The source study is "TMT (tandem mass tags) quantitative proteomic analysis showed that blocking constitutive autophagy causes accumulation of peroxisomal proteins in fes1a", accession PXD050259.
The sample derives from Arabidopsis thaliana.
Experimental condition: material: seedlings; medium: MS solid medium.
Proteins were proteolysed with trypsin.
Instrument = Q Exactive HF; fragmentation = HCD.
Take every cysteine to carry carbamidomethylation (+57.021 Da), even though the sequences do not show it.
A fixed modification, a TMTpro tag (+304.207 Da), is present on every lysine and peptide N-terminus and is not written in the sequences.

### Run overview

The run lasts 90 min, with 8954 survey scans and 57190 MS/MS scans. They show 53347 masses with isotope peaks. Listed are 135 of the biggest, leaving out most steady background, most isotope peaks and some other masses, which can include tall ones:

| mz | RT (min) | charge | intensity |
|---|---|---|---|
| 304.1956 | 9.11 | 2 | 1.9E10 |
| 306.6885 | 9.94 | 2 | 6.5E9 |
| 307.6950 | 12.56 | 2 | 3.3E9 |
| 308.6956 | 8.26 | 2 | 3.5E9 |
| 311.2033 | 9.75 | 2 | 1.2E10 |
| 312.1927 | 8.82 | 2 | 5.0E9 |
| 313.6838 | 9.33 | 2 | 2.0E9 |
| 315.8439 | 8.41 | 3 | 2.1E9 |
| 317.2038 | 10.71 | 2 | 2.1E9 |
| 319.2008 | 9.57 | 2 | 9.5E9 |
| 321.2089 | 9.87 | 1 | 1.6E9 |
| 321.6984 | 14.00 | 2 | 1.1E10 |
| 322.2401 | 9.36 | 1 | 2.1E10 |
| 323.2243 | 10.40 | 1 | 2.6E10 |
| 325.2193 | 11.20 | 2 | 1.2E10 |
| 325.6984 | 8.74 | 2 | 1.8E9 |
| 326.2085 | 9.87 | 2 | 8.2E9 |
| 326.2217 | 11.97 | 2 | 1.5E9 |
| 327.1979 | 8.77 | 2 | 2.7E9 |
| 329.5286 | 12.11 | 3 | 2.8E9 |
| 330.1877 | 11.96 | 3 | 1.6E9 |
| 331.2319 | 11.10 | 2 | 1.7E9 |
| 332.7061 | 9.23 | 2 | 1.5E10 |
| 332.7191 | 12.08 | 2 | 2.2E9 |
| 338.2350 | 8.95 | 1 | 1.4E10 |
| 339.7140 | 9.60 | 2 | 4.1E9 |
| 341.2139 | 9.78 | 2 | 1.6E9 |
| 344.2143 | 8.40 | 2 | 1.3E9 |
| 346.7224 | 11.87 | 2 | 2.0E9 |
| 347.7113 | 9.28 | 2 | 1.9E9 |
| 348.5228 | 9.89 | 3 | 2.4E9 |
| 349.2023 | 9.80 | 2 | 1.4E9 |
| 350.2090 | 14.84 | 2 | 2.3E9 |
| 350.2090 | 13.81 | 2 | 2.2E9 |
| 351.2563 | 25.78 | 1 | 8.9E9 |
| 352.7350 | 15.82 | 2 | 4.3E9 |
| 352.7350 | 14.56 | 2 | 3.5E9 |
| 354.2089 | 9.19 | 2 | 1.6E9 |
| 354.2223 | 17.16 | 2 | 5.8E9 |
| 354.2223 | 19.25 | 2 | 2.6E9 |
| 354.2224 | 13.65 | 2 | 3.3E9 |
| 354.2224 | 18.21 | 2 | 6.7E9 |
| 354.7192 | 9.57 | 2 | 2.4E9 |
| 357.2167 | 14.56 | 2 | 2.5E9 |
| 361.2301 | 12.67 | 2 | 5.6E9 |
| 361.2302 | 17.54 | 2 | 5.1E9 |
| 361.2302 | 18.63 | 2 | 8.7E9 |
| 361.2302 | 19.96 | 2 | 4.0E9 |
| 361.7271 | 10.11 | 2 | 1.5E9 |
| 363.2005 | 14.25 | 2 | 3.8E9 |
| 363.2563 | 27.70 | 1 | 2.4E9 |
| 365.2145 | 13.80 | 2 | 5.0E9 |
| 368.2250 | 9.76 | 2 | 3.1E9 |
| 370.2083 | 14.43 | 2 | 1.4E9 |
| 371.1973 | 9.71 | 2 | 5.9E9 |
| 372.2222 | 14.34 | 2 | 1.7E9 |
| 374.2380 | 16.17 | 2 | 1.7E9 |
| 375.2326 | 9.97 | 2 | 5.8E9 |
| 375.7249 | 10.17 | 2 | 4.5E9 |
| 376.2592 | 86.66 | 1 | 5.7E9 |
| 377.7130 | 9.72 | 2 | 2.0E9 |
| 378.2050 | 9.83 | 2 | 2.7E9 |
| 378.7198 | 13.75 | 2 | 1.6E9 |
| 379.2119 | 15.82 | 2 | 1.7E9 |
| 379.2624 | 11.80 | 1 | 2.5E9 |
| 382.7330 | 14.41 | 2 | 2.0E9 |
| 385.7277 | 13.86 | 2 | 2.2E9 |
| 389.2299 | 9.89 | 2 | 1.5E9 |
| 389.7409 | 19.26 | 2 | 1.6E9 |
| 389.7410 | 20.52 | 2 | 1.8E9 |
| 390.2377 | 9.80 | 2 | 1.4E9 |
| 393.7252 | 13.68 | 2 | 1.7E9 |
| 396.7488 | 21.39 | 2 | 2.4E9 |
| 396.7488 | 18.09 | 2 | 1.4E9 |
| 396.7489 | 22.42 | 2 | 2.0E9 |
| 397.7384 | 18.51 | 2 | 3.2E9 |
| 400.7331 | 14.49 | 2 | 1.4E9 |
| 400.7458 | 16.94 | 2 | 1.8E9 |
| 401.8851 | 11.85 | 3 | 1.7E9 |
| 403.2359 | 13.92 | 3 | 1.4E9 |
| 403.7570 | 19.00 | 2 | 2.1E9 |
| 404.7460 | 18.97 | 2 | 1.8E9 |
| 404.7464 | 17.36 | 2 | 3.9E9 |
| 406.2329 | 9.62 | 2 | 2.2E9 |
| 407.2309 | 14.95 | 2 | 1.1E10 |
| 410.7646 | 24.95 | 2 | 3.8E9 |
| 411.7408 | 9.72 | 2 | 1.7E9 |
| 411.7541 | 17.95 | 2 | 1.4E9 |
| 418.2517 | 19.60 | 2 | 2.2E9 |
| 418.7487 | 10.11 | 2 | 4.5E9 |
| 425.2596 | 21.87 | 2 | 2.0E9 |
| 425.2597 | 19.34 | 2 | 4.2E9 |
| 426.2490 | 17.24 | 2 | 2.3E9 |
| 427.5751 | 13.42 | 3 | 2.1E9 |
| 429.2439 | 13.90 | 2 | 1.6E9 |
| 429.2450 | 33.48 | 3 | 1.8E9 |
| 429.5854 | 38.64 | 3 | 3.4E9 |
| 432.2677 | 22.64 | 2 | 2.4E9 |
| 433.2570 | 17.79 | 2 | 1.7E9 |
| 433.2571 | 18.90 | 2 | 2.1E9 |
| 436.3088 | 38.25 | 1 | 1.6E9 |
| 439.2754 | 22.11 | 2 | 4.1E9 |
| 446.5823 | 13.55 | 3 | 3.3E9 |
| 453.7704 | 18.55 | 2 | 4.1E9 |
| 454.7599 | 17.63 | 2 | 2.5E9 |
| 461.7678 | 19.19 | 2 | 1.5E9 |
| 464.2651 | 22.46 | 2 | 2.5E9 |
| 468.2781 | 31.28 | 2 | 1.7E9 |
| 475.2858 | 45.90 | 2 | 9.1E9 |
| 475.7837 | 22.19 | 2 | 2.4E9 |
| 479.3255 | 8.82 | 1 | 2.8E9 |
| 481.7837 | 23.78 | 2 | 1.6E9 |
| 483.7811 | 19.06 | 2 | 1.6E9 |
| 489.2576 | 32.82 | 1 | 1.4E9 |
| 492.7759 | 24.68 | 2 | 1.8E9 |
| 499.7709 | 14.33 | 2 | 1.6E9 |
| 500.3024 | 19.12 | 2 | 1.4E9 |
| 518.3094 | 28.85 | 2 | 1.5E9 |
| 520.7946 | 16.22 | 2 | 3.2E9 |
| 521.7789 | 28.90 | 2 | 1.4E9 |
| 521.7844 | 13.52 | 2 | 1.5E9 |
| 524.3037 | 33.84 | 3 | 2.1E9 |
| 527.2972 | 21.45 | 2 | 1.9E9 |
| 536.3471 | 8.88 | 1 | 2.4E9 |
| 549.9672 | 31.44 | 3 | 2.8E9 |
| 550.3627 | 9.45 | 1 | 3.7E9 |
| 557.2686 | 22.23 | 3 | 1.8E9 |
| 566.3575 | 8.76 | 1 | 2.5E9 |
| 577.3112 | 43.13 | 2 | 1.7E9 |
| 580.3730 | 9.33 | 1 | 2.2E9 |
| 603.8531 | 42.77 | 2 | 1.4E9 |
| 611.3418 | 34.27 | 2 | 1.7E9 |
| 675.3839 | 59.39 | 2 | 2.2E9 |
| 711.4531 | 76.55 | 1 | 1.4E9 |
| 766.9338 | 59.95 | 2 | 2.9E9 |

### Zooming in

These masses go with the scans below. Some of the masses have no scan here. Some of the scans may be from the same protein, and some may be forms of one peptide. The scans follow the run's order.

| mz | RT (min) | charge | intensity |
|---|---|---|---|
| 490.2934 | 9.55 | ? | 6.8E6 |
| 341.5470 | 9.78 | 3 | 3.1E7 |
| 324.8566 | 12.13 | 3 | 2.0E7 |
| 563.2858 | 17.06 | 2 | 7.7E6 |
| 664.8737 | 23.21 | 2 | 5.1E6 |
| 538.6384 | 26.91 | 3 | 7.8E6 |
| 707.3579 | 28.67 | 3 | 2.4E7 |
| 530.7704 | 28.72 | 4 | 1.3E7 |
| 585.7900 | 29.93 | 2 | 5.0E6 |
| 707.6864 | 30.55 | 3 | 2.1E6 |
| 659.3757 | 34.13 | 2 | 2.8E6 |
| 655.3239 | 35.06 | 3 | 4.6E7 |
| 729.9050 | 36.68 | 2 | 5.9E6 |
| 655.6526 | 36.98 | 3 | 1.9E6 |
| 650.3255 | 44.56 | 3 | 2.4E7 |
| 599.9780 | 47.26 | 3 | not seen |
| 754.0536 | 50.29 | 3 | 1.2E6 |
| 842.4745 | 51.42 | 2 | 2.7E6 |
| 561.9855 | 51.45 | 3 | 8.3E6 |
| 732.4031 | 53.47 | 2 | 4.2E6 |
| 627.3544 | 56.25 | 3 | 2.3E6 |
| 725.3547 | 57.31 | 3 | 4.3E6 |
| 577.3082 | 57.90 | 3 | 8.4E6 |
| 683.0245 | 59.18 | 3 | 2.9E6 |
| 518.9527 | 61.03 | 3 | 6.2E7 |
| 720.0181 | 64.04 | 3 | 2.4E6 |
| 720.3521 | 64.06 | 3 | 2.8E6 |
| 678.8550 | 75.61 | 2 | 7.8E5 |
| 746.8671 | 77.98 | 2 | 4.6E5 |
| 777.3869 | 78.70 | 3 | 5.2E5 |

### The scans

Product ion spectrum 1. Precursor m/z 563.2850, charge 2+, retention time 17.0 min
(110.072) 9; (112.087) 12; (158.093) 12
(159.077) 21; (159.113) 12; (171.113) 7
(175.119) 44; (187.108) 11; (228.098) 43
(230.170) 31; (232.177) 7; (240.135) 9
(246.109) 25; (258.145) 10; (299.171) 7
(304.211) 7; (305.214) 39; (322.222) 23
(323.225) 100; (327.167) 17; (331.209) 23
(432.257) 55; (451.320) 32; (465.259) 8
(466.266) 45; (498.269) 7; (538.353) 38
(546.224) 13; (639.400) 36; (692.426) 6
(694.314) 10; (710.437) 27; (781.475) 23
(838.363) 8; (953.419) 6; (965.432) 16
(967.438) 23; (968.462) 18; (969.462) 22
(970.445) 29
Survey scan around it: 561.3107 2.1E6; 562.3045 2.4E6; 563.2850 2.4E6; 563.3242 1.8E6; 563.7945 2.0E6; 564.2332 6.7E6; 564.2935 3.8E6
Fragment assignments: imm R-NH3 at 112.087, y1-NH3 at 158.093, y1 at 175.119, cleaved tag at 305.214, y4 at 432.257, b3 at 694.314, b5 at 838.363
Rank 1: CNDSGIR (0.90)
Source protein: Protein ECERIFERUM 2 (CER2, Q39048)

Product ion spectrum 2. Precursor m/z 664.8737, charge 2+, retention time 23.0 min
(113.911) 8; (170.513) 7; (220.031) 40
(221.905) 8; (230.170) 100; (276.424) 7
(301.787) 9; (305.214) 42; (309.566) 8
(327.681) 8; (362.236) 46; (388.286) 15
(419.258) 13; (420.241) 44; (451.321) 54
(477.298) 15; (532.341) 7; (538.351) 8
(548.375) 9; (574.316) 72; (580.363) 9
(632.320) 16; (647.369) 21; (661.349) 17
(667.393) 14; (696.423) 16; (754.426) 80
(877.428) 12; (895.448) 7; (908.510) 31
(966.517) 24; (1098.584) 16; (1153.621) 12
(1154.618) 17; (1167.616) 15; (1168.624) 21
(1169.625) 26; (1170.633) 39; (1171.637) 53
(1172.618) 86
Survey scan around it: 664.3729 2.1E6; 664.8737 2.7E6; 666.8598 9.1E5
Fragment assignments: -
Rank 1: none found

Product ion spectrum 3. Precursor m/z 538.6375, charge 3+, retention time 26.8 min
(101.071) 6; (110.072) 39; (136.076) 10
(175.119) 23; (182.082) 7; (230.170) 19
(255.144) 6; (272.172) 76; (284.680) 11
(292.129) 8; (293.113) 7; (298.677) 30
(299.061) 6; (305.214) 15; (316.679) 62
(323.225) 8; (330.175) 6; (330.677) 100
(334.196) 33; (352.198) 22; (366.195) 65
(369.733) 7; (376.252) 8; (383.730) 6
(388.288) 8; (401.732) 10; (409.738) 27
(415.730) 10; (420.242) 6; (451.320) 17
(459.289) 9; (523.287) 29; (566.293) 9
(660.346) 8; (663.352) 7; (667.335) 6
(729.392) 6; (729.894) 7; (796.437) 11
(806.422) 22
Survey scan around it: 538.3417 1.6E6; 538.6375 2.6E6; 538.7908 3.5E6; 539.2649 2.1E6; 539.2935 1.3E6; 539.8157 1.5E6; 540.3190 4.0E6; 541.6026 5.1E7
Fragment assignments: cleaved tag at 305.214, b4++ at 409.738, y1 at 451.320, y4 at 796.437
Rank 1: REIDDETK (0.90)
Source protein: Bet v I/Major latex protein domain-containing protein (At4g23680, A0A178V4S8)

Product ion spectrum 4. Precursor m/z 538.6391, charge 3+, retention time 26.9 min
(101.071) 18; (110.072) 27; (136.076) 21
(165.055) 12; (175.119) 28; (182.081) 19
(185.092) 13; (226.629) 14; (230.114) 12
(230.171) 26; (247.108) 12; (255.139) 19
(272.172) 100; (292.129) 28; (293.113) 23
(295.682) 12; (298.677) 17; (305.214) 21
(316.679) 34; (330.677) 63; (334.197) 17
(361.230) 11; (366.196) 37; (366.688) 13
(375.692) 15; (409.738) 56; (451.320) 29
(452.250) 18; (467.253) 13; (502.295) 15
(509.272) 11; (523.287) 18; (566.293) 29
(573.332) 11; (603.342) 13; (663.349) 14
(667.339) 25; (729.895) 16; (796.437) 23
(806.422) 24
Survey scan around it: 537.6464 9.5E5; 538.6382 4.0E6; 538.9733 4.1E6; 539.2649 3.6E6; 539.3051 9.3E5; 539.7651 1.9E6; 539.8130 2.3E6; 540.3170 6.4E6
The same precursor as scan 3 and at about the same time. Shared peaks include scan 3's b4++, y1 and y4.
Fragment assignments: b2++ at 295.682, cleaved tag at 305.214, b4++ at 409.738, y1 at 451.320, b5++ at 467.253, b2-NH3 at 573.332, y4 at 796.437
Rank 1: REIDDETK (0.98)
Source protein: Bet v I/Major latex protein domain-containing protein (At4g23680, A0A178V4S8)

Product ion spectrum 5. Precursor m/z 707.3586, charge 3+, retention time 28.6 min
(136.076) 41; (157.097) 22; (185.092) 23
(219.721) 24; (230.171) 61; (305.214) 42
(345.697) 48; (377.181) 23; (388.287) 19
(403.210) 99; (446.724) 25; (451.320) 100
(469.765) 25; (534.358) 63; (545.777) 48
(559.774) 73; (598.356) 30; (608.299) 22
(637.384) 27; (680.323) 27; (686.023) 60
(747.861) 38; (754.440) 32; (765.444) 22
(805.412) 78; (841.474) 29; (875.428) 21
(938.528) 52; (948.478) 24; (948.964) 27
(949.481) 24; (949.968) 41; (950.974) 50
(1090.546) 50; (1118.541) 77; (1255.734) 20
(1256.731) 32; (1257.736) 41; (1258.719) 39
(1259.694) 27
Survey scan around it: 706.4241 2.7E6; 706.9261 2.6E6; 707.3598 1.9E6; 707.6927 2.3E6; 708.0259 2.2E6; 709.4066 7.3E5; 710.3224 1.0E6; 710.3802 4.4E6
Fragment assignments: imm Y at 136.076, cleaved tag at 305.214, b3++ at 345.697, b4++ at 403.210, b5++ at 446.724, y1 at 451.320, y2-CH4SO at 534.358, b7++ at 559.774, y2 at 598.356, b8++ at 608.299, b10++ at 680.323, prec-CH4SO+++ at 686.023, y4-CH4SO at 754.440, b4 at 805.412, y5-CH4SO at 841.474, y6-CH4SO at 938.528, a7 at 1090.546, b7 at 1118.541
Rank 1: RNDDSPEPSGYM[+15.9949]K (0.99)
Source protein: Bet v I/Major latex protein domain-containing protein (At4g23680, A0A178V4S8)

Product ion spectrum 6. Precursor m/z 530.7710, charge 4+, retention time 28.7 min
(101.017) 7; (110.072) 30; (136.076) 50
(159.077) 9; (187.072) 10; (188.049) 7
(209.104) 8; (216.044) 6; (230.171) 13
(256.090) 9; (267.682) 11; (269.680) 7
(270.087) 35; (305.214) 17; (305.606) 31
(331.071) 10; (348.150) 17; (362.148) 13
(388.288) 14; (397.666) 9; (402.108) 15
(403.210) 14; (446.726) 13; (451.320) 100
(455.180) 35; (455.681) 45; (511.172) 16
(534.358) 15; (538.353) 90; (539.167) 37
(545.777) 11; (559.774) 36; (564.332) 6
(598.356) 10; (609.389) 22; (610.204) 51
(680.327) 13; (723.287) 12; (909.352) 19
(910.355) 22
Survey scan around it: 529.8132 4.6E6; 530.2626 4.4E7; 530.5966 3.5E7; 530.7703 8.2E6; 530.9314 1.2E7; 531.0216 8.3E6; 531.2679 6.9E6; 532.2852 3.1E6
Same neutral mass as scan 5, at another charge and at about the same time. The peaks in common include that scan's b4++, b5++, b7++, b10++, y1 and y2.
Fragment assignments: imm Y at 136.076, cleaved tag at 305.214, b4++ at 403.210, b5++ at 446.726, y1 at 451.320, y2-CH4SO at 534.358, b7++ at 559.774, y2 at 598.356, b10++ at 680.327
Rank 1: RNDDSPEPSGYM[+15.9949]K (0.99)
Source protein: Bet v I/Major latex protein domain-containing protein (At4g23680, A0A178V4S8)

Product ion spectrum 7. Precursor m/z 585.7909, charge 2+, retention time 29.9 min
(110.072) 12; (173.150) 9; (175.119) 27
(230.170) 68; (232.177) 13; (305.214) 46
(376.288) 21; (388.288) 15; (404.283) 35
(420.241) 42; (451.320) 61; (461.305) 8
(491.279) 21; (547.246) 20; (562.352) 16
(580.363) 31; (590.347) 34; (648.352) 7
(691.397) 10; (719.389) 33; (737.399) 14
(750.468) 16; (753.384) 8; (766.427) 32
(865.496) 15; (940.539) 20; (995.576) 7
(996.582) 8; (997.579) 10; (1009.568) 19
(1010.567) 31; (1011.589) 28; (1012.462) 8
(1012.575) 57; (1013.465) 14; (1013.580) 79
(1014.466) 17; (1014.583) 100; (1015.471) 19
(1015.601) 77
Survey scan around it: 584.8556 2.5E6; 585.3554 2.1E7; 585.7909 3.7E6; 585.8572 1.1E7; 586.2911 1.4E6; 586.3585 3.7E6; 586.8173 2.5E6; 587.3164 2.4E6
Fragment assignments: y1 at 175.119, cleaved tag at 305.214, y4 at 547.246, b4 at 753.384
Rank 1: FGDENER (0.90)
Source protein: Polyadenylate-binding protein RBP47A (RBP47A, F4I3B3) (or a close relative)

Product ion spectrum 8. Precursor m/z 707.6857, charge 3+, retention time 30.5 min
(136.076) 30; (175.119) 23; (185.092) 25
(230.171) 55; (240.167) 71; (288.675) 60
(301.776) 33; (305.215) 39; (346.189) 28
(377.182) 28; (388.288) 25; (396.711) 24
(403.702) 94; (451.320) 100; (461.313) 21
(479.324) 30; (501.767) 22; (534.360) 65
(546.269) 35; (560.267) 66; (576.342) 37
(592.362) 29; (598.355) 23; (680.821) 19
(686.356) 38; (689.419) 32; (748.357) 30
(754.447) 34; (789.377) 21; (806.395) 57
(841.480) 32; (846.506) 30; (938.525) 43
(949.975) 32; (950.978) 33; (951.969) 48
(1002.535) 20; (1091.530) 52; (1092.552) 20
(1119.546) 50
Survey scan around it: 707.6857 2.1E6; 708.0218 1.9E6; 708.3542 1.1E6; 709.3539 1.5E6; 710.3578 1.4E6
Against scan 6, this peptide measures about 0.98 Da heavier. Recurring here: scan 6's y1 and y2. Moved by the same mass, divided by the ion's charge: scan 6's b4++ to 403.702, b7++ to 560.267, b10++ to 680.821.
Fragment assignments: imm Y at 136.076, b2++ at 288.675, cleaved tag at 305.215, b3++ at 346.189, b4++ at 403.702, y1 at 451.320, b1 at 461.313, y6++ at 501.767, y2-CH4SO at 534.360, b7++ at 560.267, b2 at 576.342, y2 at 598.355, b10++ at 680.821, prec-CH4SO+++ at 686.356, y4-CH4SO at 754.447, b4-NH3 at 789.377, b4 at 806.395, y5-CH4SO at 841.480, y6-CH4SO at 938.525
Rank 1: RN[+0.9840]DDSPEPSGYM[+15.9949]K (0.99)
Source protein: Bet v I/Major latex protein domain-containing protein (At4g23680, A0A178V4S8)

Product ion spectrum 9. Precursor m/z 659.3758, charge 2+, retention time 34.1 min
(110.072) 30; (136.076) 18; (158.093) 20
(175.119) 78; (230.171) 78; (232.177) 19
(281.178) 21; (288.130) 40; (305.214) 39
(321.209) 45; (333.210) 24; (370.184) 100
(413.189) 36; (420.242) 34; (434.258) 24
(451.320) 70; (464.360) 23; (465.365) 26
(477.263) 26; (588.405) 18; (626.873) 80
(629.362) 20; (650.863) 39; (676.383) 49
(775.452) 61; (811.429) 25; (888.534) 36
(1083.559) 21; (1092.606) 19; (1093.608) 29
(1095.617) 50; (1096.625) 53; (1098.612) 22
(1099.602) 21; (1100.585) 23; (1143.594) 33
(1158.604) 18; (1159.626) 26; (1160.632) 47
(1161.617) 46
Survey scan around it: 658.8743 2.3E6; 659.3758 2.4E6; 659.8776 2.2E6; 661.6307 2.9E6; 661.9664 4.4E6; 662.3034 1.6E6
Fragment assignments: -
Rank 1: no reliable match

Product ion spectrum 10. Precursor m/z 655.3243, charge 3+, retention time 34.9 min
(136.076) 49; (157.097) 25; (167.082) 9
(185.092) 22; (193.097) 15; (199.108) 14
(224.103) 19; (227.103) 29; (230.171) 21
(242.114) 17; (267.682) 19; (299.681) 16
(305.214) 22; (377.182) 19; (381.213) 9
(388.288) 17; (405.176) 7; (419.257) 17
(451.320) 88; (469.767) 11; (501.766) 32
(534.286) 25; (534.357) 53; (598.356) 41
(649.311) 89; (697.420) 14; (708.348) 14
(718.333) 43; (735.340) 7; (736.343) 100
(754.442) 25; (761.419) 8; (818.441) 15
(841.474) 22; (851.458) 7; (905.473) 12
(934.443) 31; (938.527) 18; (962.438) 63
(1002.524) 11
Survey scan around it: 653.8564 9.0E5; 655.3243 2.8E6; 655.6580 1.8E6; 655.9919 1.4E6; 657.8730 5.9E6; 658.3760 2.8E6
Against scan 5, the neutral mass is about 156.10 Da lighter. Recurring here: scan 5's y1 and y2. Shifted by that mass: that scan's b4 to 649.311 (b3 here), b7 to 962.438 (b6 here).
Fragment assignments: imm Y at 136.076, int. SP-CO at 157.097, int. SP-H2O at 167.082, int. SP at 185.092, int. PE-CO at 199.108, int. PSG-H2O at 224.103, int. PE at 227.103, int. PSG at 242.114, y2-CH4SO++ at 267.682, y2++ at 299.681, cleaved tag at 305.214, y3++ at 381.213, int. PSGY at 405.176, b1 at 419.257, y1 at 451.320, y6-CH4SO++ at 469.767, y6++ at 501.766, b2 at 534.286, y2-CH4SO at 534.357, y2 at 598.356, b3 at 649.311, y3-CH4SO at 697.420, a4 at 708.348, b4-H2O at 718.333, b4 at 736.343, y4-CH4SO at 754.442, y3 at 761.419, y4 at 818.441, y5-CH4SO at 841.474, y5 at 905.473, a6 at 934.443, y6-CH4SO at 938.527, b6 at 962.438, y6 at 1002.524
Rank 1: NDDSPEPSGYM[+15.9949]K (0.99)
Source protein: Bet v I/Major latex protein domain-containing protein (At4g23680, A0A178V4S8)

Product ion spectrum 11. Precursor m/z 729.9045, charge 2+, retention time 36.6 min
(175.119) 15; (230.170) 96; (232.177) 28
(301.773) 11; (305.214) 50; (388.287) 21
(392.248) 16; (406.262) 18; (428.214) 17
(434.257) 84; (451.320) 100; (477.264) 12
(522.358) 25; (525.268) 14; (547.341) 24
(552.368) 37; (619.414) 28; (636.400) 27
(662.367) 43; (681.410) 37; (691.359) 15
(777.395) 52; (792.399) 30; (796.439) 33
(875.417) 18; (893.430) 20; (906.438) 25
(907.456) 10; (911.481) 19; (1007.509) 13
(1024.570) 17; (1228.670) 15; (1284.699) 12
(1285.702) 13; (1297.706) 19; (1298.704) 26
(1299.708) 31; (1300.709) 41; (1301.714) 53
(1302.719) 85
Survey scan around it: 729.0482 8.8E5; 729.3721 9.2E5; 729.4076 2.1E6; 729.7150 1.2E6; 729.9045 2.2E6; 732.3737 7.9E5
Fragment assignments: cleaved tag at 305.214, a1 at 406.262, b1 at 434.257, y1 at 451.320, b2 at 547.341, y2 at 552.368, b3 at 662.367, y3 at 681.410, b4 at 777.395, y4 at 796.439, b5 at 906.438
Rank 1: EIDDETK at M+1 (0.99)
Source protein: Bet v I/Major latex protein domain-containing protein (At4g23680, A0A178V4S8)

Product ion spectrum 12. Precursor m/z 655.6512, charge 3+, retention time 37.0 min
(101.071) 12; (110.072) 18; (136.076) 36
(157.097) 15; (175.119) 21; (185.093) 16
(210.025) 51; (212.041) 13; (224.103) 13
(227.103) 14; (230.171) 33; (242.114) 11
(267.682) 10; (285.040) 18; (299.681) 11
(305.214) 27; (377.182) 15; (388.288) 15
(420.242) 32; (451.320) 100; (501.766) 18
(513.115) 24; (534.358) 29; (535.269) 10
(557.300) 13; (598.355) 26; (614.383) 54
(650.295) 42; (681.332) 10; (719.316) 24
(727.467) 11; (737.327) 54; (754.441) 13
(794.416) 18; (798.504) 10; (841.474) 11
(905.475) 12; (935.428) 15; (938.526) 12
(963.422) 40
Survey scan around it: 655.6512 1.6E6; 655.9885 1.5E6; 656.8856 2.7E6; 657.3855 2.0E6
Against scan 10, the neutral mass is about 0.98 Da heavier. Shared peaks include scan 10's y1, y2, y2++, y5 and y6++. Shifted by that mass: that scan's b1 to 420.242, b2 to 535.269, b3 to 650.295, b4 to 737.327, b6 to 963.422.
Fragment assignments: imm Y at 136.076, int. SP-CO at 157.097, int. SP at 185.093, int. PSG-H2O at 224.103, int. PE at 227.103, int. PSG at 242.114, y2-CH4SO++ at 267.682, y2++ at 299.681, cleaved tag at 305.214, b1 at 420.242, y1 at 451.320, y6++ at 501.766, y2-CH4SO at 534.358, b2 at 535.269, y2 at 598.355, b3 at 650.295, b4-H2O at 719.316, b4 at 737.327, y4-CH4SO at 754.441, y5-CH4SO at 841.474, y5 at 905.475, a6 at 935.428, y6-CH4SO at 938.526, b6 at 963.422
Rank 1: N[+0.9840]DDSPEPSGYM[+15.9949]K (0.99)
Source protein: Bet v I/Major latex protein domain-containing protein (At4g23680, A0A178V4S8)

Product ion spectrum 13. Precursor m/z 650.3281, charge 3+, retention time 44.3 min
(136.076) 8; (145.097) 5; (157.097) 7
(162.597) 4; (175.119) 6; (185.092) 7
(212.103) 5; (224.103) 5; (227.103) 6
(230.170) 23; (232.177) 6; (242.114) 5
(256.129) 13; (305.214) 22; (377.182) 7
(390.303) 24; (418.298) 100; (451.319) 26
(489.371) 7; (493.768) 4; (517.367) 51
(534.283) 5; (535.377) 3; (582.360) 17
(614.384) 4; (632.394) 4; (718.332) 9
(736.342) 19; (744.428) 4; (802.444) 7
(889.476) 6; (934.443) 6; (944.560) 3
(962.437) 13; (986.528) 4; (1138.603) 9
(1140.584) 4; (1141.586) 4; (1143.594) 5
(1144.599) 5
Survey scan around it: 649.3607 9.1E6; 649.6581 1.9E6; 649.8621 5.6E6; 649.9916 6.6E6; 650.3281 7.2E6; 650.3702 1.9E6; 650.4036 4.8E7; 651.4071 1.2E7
Fragment assignments: imm Y at 136.076, int. PSG-H2O at 224.103, int. PSG at 242.114, cleaved tag at 305.214, y1 at 451.319, y6++ at 493.768, b2 at 534.283, y2 at 582.360, b4-H2O at 718.332, b4 at 736.342, y4 at 802.444, y5 at 889.476, a6 at 934.443, b6 at 962.437, y6 at 986.528
Rank 1: NDDSPEPSGYMK at M+1 (0.99)
Source protein: Bet v I/Major latex protein domain-containing protein (At4g23680, A0A178V4S8)

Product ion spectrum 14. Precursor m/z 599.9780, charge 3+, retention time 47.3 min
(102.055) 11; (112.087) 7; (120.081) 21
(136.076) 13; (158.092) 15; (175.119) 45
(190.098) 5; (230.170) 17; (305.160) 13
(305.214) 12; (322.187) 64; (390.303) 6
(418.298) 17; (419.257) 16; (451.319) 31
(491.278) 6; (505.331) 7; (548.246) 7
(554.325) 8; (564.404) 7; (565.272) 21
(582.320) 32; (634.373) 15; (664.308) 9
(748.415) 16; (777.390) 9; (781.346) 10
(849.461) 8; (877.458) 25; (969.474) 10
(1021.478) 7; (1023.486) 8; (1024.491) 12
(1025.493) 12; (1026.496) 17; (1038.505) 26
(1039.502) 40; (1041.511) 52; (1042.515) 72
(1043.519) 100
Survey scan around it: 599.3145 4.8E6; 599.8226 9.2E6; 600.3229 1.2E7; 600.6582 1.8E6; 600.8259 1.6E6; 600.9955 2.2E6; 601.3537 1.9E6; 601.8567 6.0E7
Fragment assignments: imm E at 102.055, imm R-NH3 at 112.087, y1-NH3 at 158.092, y1 at 175.119, cleaved tag at 305.214, b2 at 491.278, y5 at 664.308, y6 at 777.390
Rank 1: GETNTNVITICDR at M+1 (0.70)
Source protein: Protein ECERIFERUM 2 (CER2, Q39048), if the peptide is right

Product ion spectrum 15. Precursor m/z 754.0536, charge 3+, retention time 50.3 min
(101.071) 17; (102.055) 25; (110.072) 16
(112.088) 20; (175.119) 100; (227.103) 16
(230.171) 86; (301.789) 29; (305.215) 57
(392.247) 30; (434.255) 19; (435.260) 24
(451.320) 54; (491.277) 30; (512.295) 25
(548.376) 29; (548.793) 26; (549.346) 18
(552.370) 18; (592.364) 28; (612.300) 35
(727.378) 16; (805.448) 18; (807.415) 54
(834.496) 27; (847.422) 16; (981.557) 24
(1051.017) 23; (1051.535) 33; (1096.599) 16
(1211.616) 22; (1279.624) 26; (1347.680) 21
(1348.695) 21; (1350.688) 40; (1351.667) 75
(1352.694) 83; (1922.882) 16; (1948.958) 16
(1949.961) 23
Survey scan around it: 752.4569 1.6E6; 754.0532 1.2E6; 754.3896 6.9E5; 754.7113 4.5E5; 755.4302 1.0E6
Fragment assignments: imm E at 102.055, imm R-NH3 at 112.088, y1 at 175.119, cleaved tag at 305.215, b1 at 392.247, y6++ at 491.277, y7++ at 548.793, y10++ at 727.378, b6 at 807.415, y6 at 981.557, y8 at 1211.616
Rank 1: SGGSVDLEDDMAGKDR (0.90)
Source protein: ATP-dependent helicase BRM (BRM, Q6EVK6)

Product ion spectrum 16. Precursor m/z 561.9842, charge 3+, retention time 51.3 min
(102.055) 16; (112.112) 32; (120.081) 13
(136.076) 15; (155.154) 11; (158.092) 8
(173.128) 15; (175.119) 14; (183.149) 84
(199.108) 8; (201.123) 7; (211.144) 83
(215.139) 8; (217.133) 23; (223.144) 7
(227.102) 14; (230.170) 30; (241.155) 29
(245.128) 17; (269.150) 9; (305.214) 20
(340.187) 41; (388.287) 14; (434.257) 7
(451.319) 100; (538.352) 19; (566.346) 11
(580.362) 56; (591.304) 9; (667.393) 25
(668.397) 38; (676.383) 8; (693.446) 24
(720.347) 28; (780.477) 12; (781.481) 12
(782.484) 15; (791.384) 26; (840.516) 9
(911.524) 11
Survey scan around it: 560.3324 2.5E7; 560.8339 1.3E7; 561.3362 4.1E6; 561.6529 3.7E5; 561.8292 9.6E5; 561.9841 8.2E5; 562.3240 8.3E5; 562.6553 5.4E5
Fragment assignments: imm E at 102.055, cleaved tag at 305.214, y1 at 451.319, y2 at 580.362, b3 at 591.304, y3 at 693.446, b4 at 720.347, y4 at 780.477, y4 isotope at 781.481, b5 at 791.384
Rank 1: NDGEAISIEK (0.99)
Source protein: Protein ECERIFERUM 2 (CER2, Q39048)

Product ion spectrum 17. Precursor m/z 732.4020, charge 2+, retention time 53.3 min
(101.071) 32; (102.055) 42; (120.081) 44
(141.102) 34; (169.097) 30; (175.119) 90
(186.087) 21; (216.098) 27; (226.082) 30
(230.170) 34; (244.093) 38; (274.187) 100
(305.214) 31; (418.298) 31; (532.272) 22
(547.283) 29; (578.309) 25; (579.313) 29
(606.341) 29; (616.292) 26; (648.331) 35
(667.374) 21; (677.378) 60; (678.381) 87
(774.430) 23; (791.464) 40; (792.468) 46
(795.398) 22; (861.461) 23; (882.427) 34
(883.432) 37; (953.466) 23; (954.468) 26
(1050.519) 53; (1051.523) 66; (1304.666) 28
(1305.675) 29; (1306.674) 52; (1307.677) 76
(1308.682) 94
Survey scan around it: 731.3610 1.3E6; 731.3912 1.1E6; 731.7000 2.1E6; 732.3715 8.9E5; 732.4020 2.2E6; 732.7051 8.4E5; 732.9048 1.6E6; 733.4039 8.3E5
Fragment assignments: imm Q at 101.071, imm E at 102.055, y1 at 175.119, y2 at 274.187, cleaved tag at 305.214, b1 at 418.298, y4 at 532.272
Rank 1: LQGLSEEEVR (0.90)
Source protein: ATP-dependent helicase BRM (BRM, Q6EVK6)

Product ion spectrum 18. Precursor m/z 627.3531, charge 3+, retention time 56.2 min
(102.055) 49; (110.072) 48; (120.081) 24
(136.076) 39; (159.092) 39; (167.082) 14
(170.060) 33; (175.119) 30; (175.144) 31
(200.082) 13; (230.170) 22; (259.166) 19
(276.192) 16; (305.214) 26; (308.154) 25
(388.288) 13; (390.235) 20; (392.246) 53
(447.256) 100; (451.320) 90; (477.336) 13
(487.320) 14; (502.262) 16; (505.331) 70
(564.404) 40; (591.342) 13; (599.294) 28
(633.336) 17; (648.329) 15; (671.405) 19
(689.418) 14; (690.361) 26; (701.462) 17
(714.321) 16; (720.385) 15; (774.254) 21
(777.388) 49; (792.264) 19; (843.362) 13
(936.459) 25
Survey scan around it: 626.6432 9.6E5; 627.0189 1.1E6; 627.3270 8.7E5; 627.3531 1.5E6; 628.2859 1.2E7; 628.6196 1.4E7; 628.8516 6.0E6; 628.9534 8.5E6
Fragment assignments: imm E at 102.055, imm H at 110.072, cleaved tag at 305.214, b1 at 392.246, y1 at 451.320, y2 at 564.404, b3 at 591.342, y3 at 701.462, b4 at 720.385, b6 at 936.459
Rank 1: SQAESEIEHLK at M+1 (0.99)
Source protein: Filament-like plant protein 4 (FPP4, Q0WSY2)

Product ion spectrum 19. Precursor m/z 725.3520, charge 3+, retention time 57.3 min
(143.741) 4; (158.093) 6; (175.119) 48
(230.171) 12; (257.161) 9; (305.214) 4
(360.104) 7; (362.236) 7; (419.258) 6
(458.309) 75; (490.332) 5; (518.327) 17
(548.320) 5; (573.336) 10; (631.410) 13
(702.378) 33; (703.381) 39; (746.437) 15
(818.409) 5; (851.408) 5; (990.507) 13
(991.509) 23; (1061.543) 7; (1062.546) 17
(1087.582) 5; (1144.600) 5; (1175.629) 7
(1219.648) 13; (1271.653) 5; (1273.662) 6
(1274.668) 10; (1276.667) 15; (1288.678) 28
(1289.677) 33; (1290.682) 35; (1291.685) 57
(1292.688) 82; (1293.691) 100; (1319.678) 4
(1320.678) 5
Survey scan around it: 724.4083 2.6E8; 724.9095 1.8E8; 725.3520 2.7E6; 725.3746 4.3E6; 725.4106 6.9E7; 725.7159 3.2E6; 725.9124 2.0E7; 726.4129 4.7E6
Fragment assignments: y1-NH3 at 158.093, y1 at 175.119, cleaved tag at 305.214, y4 at 548.320, y12-H2O at 1273.662, y12-H2O isotope at 1274.668, y12 at 1291.685, y12 isotope at 1292.688, y12 2nd isotope at 1293.691
Rank 1: M[+15.9949]SDNDNDTSAAAIPYIR (0.60)
Source protein: Protein ECERIFERUM 2 (CER2, Q39048), if the peptide is right
Looks chimeric with: GGVIDEDALVR, charge 2, m/z 724.41; its peaks: b2 at 419.258, y4 at 458.309, b3 at 518.327, y5 at 573.336, b4 at 631.410, y6 at 702.378, b5 at 746.437, b7 at 990.507, b8 at 1061.543

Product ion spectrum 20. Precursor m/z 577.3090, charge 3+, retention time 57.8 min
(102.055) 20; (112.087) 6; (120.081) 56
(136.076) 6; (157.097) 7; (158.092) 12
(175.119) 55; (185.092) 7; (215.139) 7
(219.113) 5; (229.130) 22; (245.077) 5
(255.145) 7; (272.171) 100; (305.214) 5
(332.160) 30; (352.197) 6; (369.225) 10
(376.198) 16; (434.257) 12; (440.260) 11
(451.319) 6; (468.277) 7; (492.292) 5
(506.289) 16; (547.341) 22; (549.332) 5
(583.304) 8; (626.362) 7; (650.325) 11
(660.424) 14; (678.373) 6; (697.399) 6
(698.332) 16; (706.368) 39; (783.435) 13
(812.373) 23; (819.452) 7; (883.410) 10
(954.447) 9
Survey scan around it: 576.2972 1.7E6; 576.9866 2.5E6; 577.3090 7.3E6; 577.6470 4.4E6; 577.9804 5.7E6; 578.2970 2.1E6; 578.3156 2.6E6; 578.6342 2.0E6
Fragment assignments: -
Rank 1: not identified
Some peaks fit a peptide that may have been co-isolated: ELLQDEASVAPPR, charge 3, m/z 576.99; its peaks: y1 at 175.119, y2 at 272.171, y3 at 369.225, y4 at 440.260, b2 at 547.341, y6 at 626.362, b3 at 660.424, y7 at 697.399

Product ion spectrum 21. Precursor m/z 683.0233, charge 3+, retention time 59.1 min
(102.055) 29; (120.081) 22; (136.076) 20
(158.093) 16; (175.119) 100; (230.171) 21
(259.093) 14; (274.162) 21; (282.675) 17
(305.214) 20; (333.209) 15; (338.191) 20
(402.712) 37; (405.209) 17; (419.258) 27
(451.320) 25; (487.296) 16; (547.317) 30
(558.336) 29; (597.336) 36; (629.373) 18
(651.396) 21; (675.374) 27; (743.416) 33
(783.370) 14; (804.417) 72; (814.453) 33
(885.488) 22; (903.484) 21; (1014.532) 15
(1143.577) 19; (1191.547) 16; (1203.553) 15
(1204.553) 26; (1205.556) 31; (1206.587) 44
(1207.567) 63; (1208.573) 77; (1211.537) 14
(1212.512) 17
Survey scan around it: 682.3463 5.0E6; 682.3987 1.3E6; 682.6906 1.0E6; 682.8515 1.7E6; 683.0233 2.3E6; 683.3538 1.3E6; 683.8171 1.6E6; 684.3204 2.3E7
Fragment assignments: imm E at 102.055, y1-NH3 at 158.093, y1 at 175.119, int. EE at 259.093, cleaved tag at 305.214, b1 at 419.258, y5 at 487.296, b2 at 547.317, y6 at 558.336, y7 at 629.373, b3 at 675.374, y8 at 743.416, b4 at 804.417, y9 at 814.453, y10 at 885.488, b5 at 903.484, y11 at 1014.532, y12 at 1143.577
Rank 1: NQQEVEEAANAAAVAAR at M+1 (0.99)
Source protein: ATP-dependent helicase BRM (BRM, Q6EVK6)

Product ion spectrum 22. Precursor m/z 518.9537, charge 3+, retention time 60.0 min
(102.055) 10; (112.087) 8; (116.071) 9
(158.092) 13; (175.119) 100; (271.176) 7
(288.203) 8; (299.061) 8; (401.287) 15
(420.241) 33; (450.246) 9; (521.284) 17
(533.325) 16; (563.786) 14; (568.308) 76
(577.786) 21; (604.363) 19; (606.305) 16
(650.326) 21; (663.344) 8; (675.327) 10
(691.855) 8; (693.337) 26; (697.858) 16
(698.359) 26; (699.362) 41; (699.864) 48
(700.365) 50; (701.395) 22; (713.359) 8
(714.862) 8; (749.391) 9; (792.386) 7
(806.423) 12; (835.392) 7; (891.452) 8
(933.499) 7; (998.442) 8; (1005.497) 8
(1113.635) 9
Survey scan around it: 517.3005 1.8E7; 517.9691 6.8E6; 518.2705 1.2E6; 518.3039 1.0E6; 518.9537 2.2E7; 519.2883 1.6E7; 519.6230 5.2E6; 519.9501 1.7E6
Fragment assignments: imm E at 102.055, imm R-NH3 at 112.087, y1-NH3 at 158.092, y1 at 175.119, y2-NH3 at 271.176, y2 at 288.203, y3 at 401.287, b3 at 604.363
Rank 1: IGEYEEELLR (0.65)
Source protein: Filament-like plant protein 4 (FPP4, Q0WSY2), if the peptide is right

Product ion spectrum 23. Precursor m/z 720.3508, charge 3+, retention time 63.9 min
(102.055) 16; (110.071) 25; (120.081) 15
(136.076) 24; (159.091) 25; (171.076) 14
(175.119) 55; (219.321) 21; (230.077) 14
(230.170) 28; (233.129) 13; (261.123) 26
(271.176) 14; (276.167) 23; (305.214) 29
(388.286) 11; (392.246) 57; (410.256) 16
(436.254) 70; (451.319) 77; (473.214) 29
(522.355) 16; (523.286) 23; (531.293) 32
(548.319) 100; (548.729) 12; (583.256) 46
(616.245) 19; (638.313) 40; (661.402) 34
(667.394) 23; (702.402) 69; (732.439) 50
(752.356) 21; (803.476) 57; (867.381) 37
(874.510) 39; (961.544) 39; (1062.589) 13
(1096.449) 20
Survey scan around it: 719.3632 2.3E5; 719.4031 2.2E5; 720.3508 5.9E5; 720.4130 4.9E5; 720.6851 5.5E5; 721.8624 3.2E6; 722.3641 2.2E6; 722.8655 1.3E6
Fragment assignments: imm Y at 136.076, y1 at 175.119, int. DN at 230.077, int. PY-CO at 233.129, int. PY at 261.123, y2-NH3 at 271.176, cleaved tag at 305.214, b1 at 436.254, b2 at 523.286, y4-NH3 at 531.293, y4 at 548.319, b3 at 638.313, y5 at 661.402, y6 at 732.439, b4 at 752.356, y7 at 803.476, b5 at 867.381, y8 at 874.510, y9 at 961.544, y10 at 1062.589, b7 at 1096.449
Rank 1: MSDNDNDTSAAAIPYIR at M+1 (0.99)
Source protein: Protein ECERIFERUM 2 (CER2, Q39048)

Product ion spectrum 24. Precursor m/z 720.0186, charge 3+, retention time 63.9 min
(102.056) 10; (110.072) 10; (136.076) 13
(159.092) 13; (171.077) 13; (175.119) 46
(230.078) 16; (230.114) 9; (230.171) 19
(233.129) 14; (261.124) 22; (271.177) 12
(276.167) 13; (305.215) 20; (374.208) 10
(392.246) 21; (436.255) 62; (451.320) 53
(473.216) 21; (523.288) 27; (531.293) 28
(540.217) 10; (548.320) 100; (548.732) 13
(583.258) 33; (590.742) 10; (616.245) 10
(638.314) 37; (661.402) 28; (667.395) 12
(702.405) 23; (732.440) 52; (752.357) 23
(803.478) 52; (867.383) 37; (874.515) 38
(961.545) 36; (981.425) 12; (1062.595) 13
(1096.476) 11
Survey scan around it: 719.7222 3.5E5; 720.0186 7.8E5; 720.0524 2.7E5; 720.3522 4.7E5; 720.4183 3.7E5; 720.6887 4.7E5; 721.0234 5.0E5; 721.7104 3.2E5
Fragment assignments: imm Y at 136.076, y1 at 175.119, int. DN at 230.078, int. SAA at 230.114, int. PY-CO at 233.129, int. PY at 261.124, y2-NH3 at 271.177, cleaved tag at 305.215, int. IPY at 374.208, b1 at 436.255, b2 at 523.288, y4-NH3 at 531.293, y4 at 548.320, b3 at 638.314, y5 at 661.402, y6 at 732.440, b4 at 752.357, y7 at 803.478, b5 at 867.383, y8 at 874.515, y9 at 961.545, b6 at 981.425, y10 at 1062.595
Rank 1: MSDNDNDTSAAAIPYIR (0.99)
Source protein: Protein ECERIFERUM 2 (CER2, Q39048)

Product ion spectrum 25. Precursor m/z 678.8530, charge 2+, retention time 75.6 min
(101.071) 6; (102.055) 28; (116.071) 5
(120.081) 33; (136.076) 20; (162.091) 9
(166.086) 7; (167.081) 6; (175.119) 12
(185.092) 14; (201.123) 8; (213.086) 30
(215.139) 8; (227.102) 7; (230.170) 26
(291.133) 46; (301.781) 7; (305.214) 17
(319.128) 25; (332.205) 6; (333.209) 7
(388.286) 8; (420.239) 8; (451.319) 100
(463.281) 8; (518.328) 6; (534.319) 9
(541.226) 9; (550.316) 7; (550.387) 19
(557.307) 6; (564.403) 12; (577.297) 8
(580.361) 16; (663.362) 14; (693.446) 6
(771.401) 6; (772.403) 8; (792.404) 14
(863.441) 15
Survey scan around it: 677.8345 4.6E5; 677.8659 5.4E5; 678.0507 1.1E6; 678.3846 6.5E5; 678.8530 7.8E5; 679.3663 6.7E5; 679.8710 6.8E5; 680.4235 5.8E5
Fragment assignments: imm Q at 101.071, imm E at 102.055, imm F at 120.081, y1 at 166.086, cleaved tag at 305.214, b2 at 463.281, b3 at 534.319, b4 at 663.362, b5 at 792.404, b6 at 863.441
Rank 1: SAAEEALQSF (0.85)
Source protein: Polyadenylate-binding protein RBP47A (RBP47A, F4I3B3)

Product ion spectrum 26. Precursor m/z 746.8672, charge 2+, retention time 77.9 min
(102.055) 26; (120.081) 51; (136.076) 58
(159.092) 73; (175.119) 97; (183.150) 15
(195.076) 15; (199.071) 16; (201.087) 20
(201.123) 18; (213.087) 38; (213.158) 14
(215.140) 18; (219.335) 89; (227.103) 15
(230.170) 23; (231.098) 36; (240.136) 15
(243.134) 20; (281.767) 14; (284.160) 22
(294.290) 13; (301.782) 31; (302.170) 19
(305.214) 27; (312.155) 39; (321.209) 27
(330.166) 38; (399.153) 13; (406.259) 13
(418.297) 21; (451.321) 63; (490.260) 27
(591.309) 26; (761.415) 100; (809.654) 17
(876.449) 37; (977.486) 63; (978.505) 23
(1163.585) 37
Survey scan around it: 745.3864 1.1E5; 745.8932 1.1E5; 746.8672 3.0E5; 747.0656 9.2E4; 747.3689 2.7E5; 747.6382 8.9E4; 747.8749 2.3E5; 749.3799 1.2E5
Fragment assignments: -
Rank 1: no peptide assigned

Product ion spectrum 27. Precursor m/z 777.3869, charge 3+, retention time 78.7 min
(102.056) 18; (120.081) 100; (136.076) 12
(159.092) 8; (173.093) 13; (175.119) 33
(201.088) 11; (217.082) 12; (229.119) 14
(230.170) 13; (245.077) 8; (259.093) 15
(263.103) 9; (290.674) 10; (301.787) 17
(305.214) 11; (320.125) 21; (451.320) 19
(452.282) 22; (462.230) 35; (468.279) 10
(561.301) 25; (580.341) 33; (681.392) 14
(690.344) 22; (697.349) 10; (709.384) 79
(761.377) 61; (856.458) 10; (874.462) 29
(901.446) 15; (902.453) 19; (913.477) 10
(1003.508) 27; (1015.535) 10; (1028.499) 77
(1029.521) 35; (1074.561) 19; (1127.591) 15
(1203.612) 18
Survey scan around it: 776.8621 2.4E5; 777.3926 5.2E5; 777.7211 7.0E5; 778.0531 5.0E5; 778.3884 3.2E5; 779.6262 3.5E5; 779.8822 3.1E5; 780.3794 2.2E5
Fragment assignments: imm E at 102.056, imm F at 120.081, int. EA-CO at 173.093, y1 at 175.119, int. EA at 201.088, int. VE at 229.119, cleaved tag at 305.214, int. FGD at 320.125, b1 at 452.282, y4 at 462.230, y5 at 561.301, b2 at 580.341, a3 at 681.392, y6 at 690.344, b3 at 709.384, y7 at 761.377, b4 at 856.458, y8 at 874.462, b5 at 913.477, y9 at 1003.508, b6 at 1028.499, y10 at 1074.561
Rank 1: FQEFGDVEAEIAEVGTER (0.99)
Source protein: soluble epoxide hydrolase (AT9943_LOCUS7772, A0A7G2EFD3)

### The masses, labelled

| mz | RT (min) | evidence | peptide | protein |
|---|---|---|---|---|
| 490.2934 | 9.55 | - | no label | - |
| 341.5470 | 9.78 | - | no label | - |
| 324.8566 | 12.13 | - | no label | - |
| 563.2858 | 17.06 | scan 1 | CNDSGIR | CER2 |
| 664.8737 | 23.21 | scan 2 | no label | - |
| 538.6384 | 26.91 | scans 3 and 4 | REIDDETK | Bet v I/Major latex protein domain-containing protein (A0A178V4S8) |
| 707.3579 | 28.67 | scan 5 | RNDDSPEPSGYM[+15.9949]K | Bet v I/Major latex protein domain-containing protein (A0A178V4S8) |
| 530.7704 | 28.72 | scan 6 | RNDDSPEPSGYM[+15.9949]K | Bet v I/Major latex protein domain-containing protein (A0A178V4S8) |
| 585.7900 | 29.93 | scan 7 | FGDENER | RBP47A (or a close relative) |
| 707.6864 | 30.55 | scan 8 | RN[+0.9840]DDSPEPSGYM[+15.9949]K | Bet v I/Major latex protein domain-containing protein (A0A178V4S8) |
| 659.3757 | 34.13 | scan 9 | no label | - |
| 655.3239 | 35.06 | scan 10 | NDDSPEPSGYM[+15.9949]K | Bet v I/Major latex protein domain-containing protein (A0A178V4S8) |
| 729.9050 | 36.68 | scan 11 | EIDDETK at M+1 | Bet v I/Major latex protein domain-containing protein (A0A178V4S8) |
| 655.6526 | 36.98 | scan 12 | N[+0.9840]DDSPEPSGYM[+15.9949]K | Bet v I/Major latex protein domain-containing protein (A0A178V4S8) |
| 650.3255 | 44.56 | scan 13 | NDDSPEPSGYMK at M+1 | Bet v I/Major latex protein domain-containing protein (A0A178V4S8) |
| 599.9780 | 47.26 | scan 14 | GETNTNVITICDR at M+1 (uncertain) | CER2, if the peptide is right |
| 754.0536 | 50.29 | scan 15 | SGGSVDLEDDMAGKDR | BRM |
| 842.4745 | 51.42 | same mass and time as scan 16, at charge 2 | NDGEAISIEK | CER2 |
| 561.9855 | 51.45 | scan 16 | NDGEAISIEK | CER2 |
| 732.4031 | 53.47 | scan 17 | LQGLSEEEVR | BRM |
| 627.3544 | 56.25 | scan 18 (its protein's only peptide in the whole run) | SQAESEIEHLK at M+1 | FPP4 (rests on one peptide) |
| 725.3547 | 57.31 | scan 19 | M[+15.9949]SDNDNDTSAAAIPYIR (uncertain) | CER2, if the peptide is right |
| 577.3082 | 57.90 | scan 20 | no label | - |
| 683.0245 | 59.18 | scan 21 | NQQEVEEAANAAAVAAR at M+1 | BRM |
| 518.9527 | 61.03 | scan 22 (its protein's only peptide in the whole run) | IGEYEEELLR (uncertain) | FPP4, if the peptide is right (rests on one peptide) |
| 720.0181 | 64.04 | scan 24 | MSDNDNDTSAAAIPYIR | CER2 |
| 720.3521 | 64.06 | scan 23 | MSDNDNDTSAAAIPYIR at M+1 | CER2 |
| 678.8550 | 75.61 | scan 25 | SAAEEALQSF | RBP47A |
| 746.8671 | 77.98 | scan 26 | no label | - |
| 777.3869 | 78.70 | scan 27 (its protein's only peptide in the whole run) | FQEFGDVEAEIAEVGTER | soluble epoxide hydrolase (A0A7G2EFD3) (rests on one peptide) |

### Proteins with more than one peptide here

- Scans 1, 16, 23 and 24: 3 peptides of Protein ECERIFERUM 2 (CER2, Q39048). These scans cover residues 80-103 and 207-216 of its 421 residues. Scans 14 and 19 may belong here too.
- Scans 3, 4, 5, 6, 8, 10, 11, 12 and 13: 4 peptides of Bet v I/Major latex protein domain-containing protein (At4g23680, A0A178V4S8). These scans cover residues 73-80 and 123-135 of its 151 residues.
- Scans 7 and 25: 2 peptides of Polyadenylate-binding protein RBP47A (RBP47A, F4I3B3). These scans cover residues 171-180 and 262-268 of its 445 residues. 1 of the peptides could also come from a close relative.
- Scans 15, 17 and 21: 3 peptides of ATP-dependent helicase BRM (BRM, Q6EVK6). These scans cover residues 901-927 and 1450-1465 of its 2193 residues.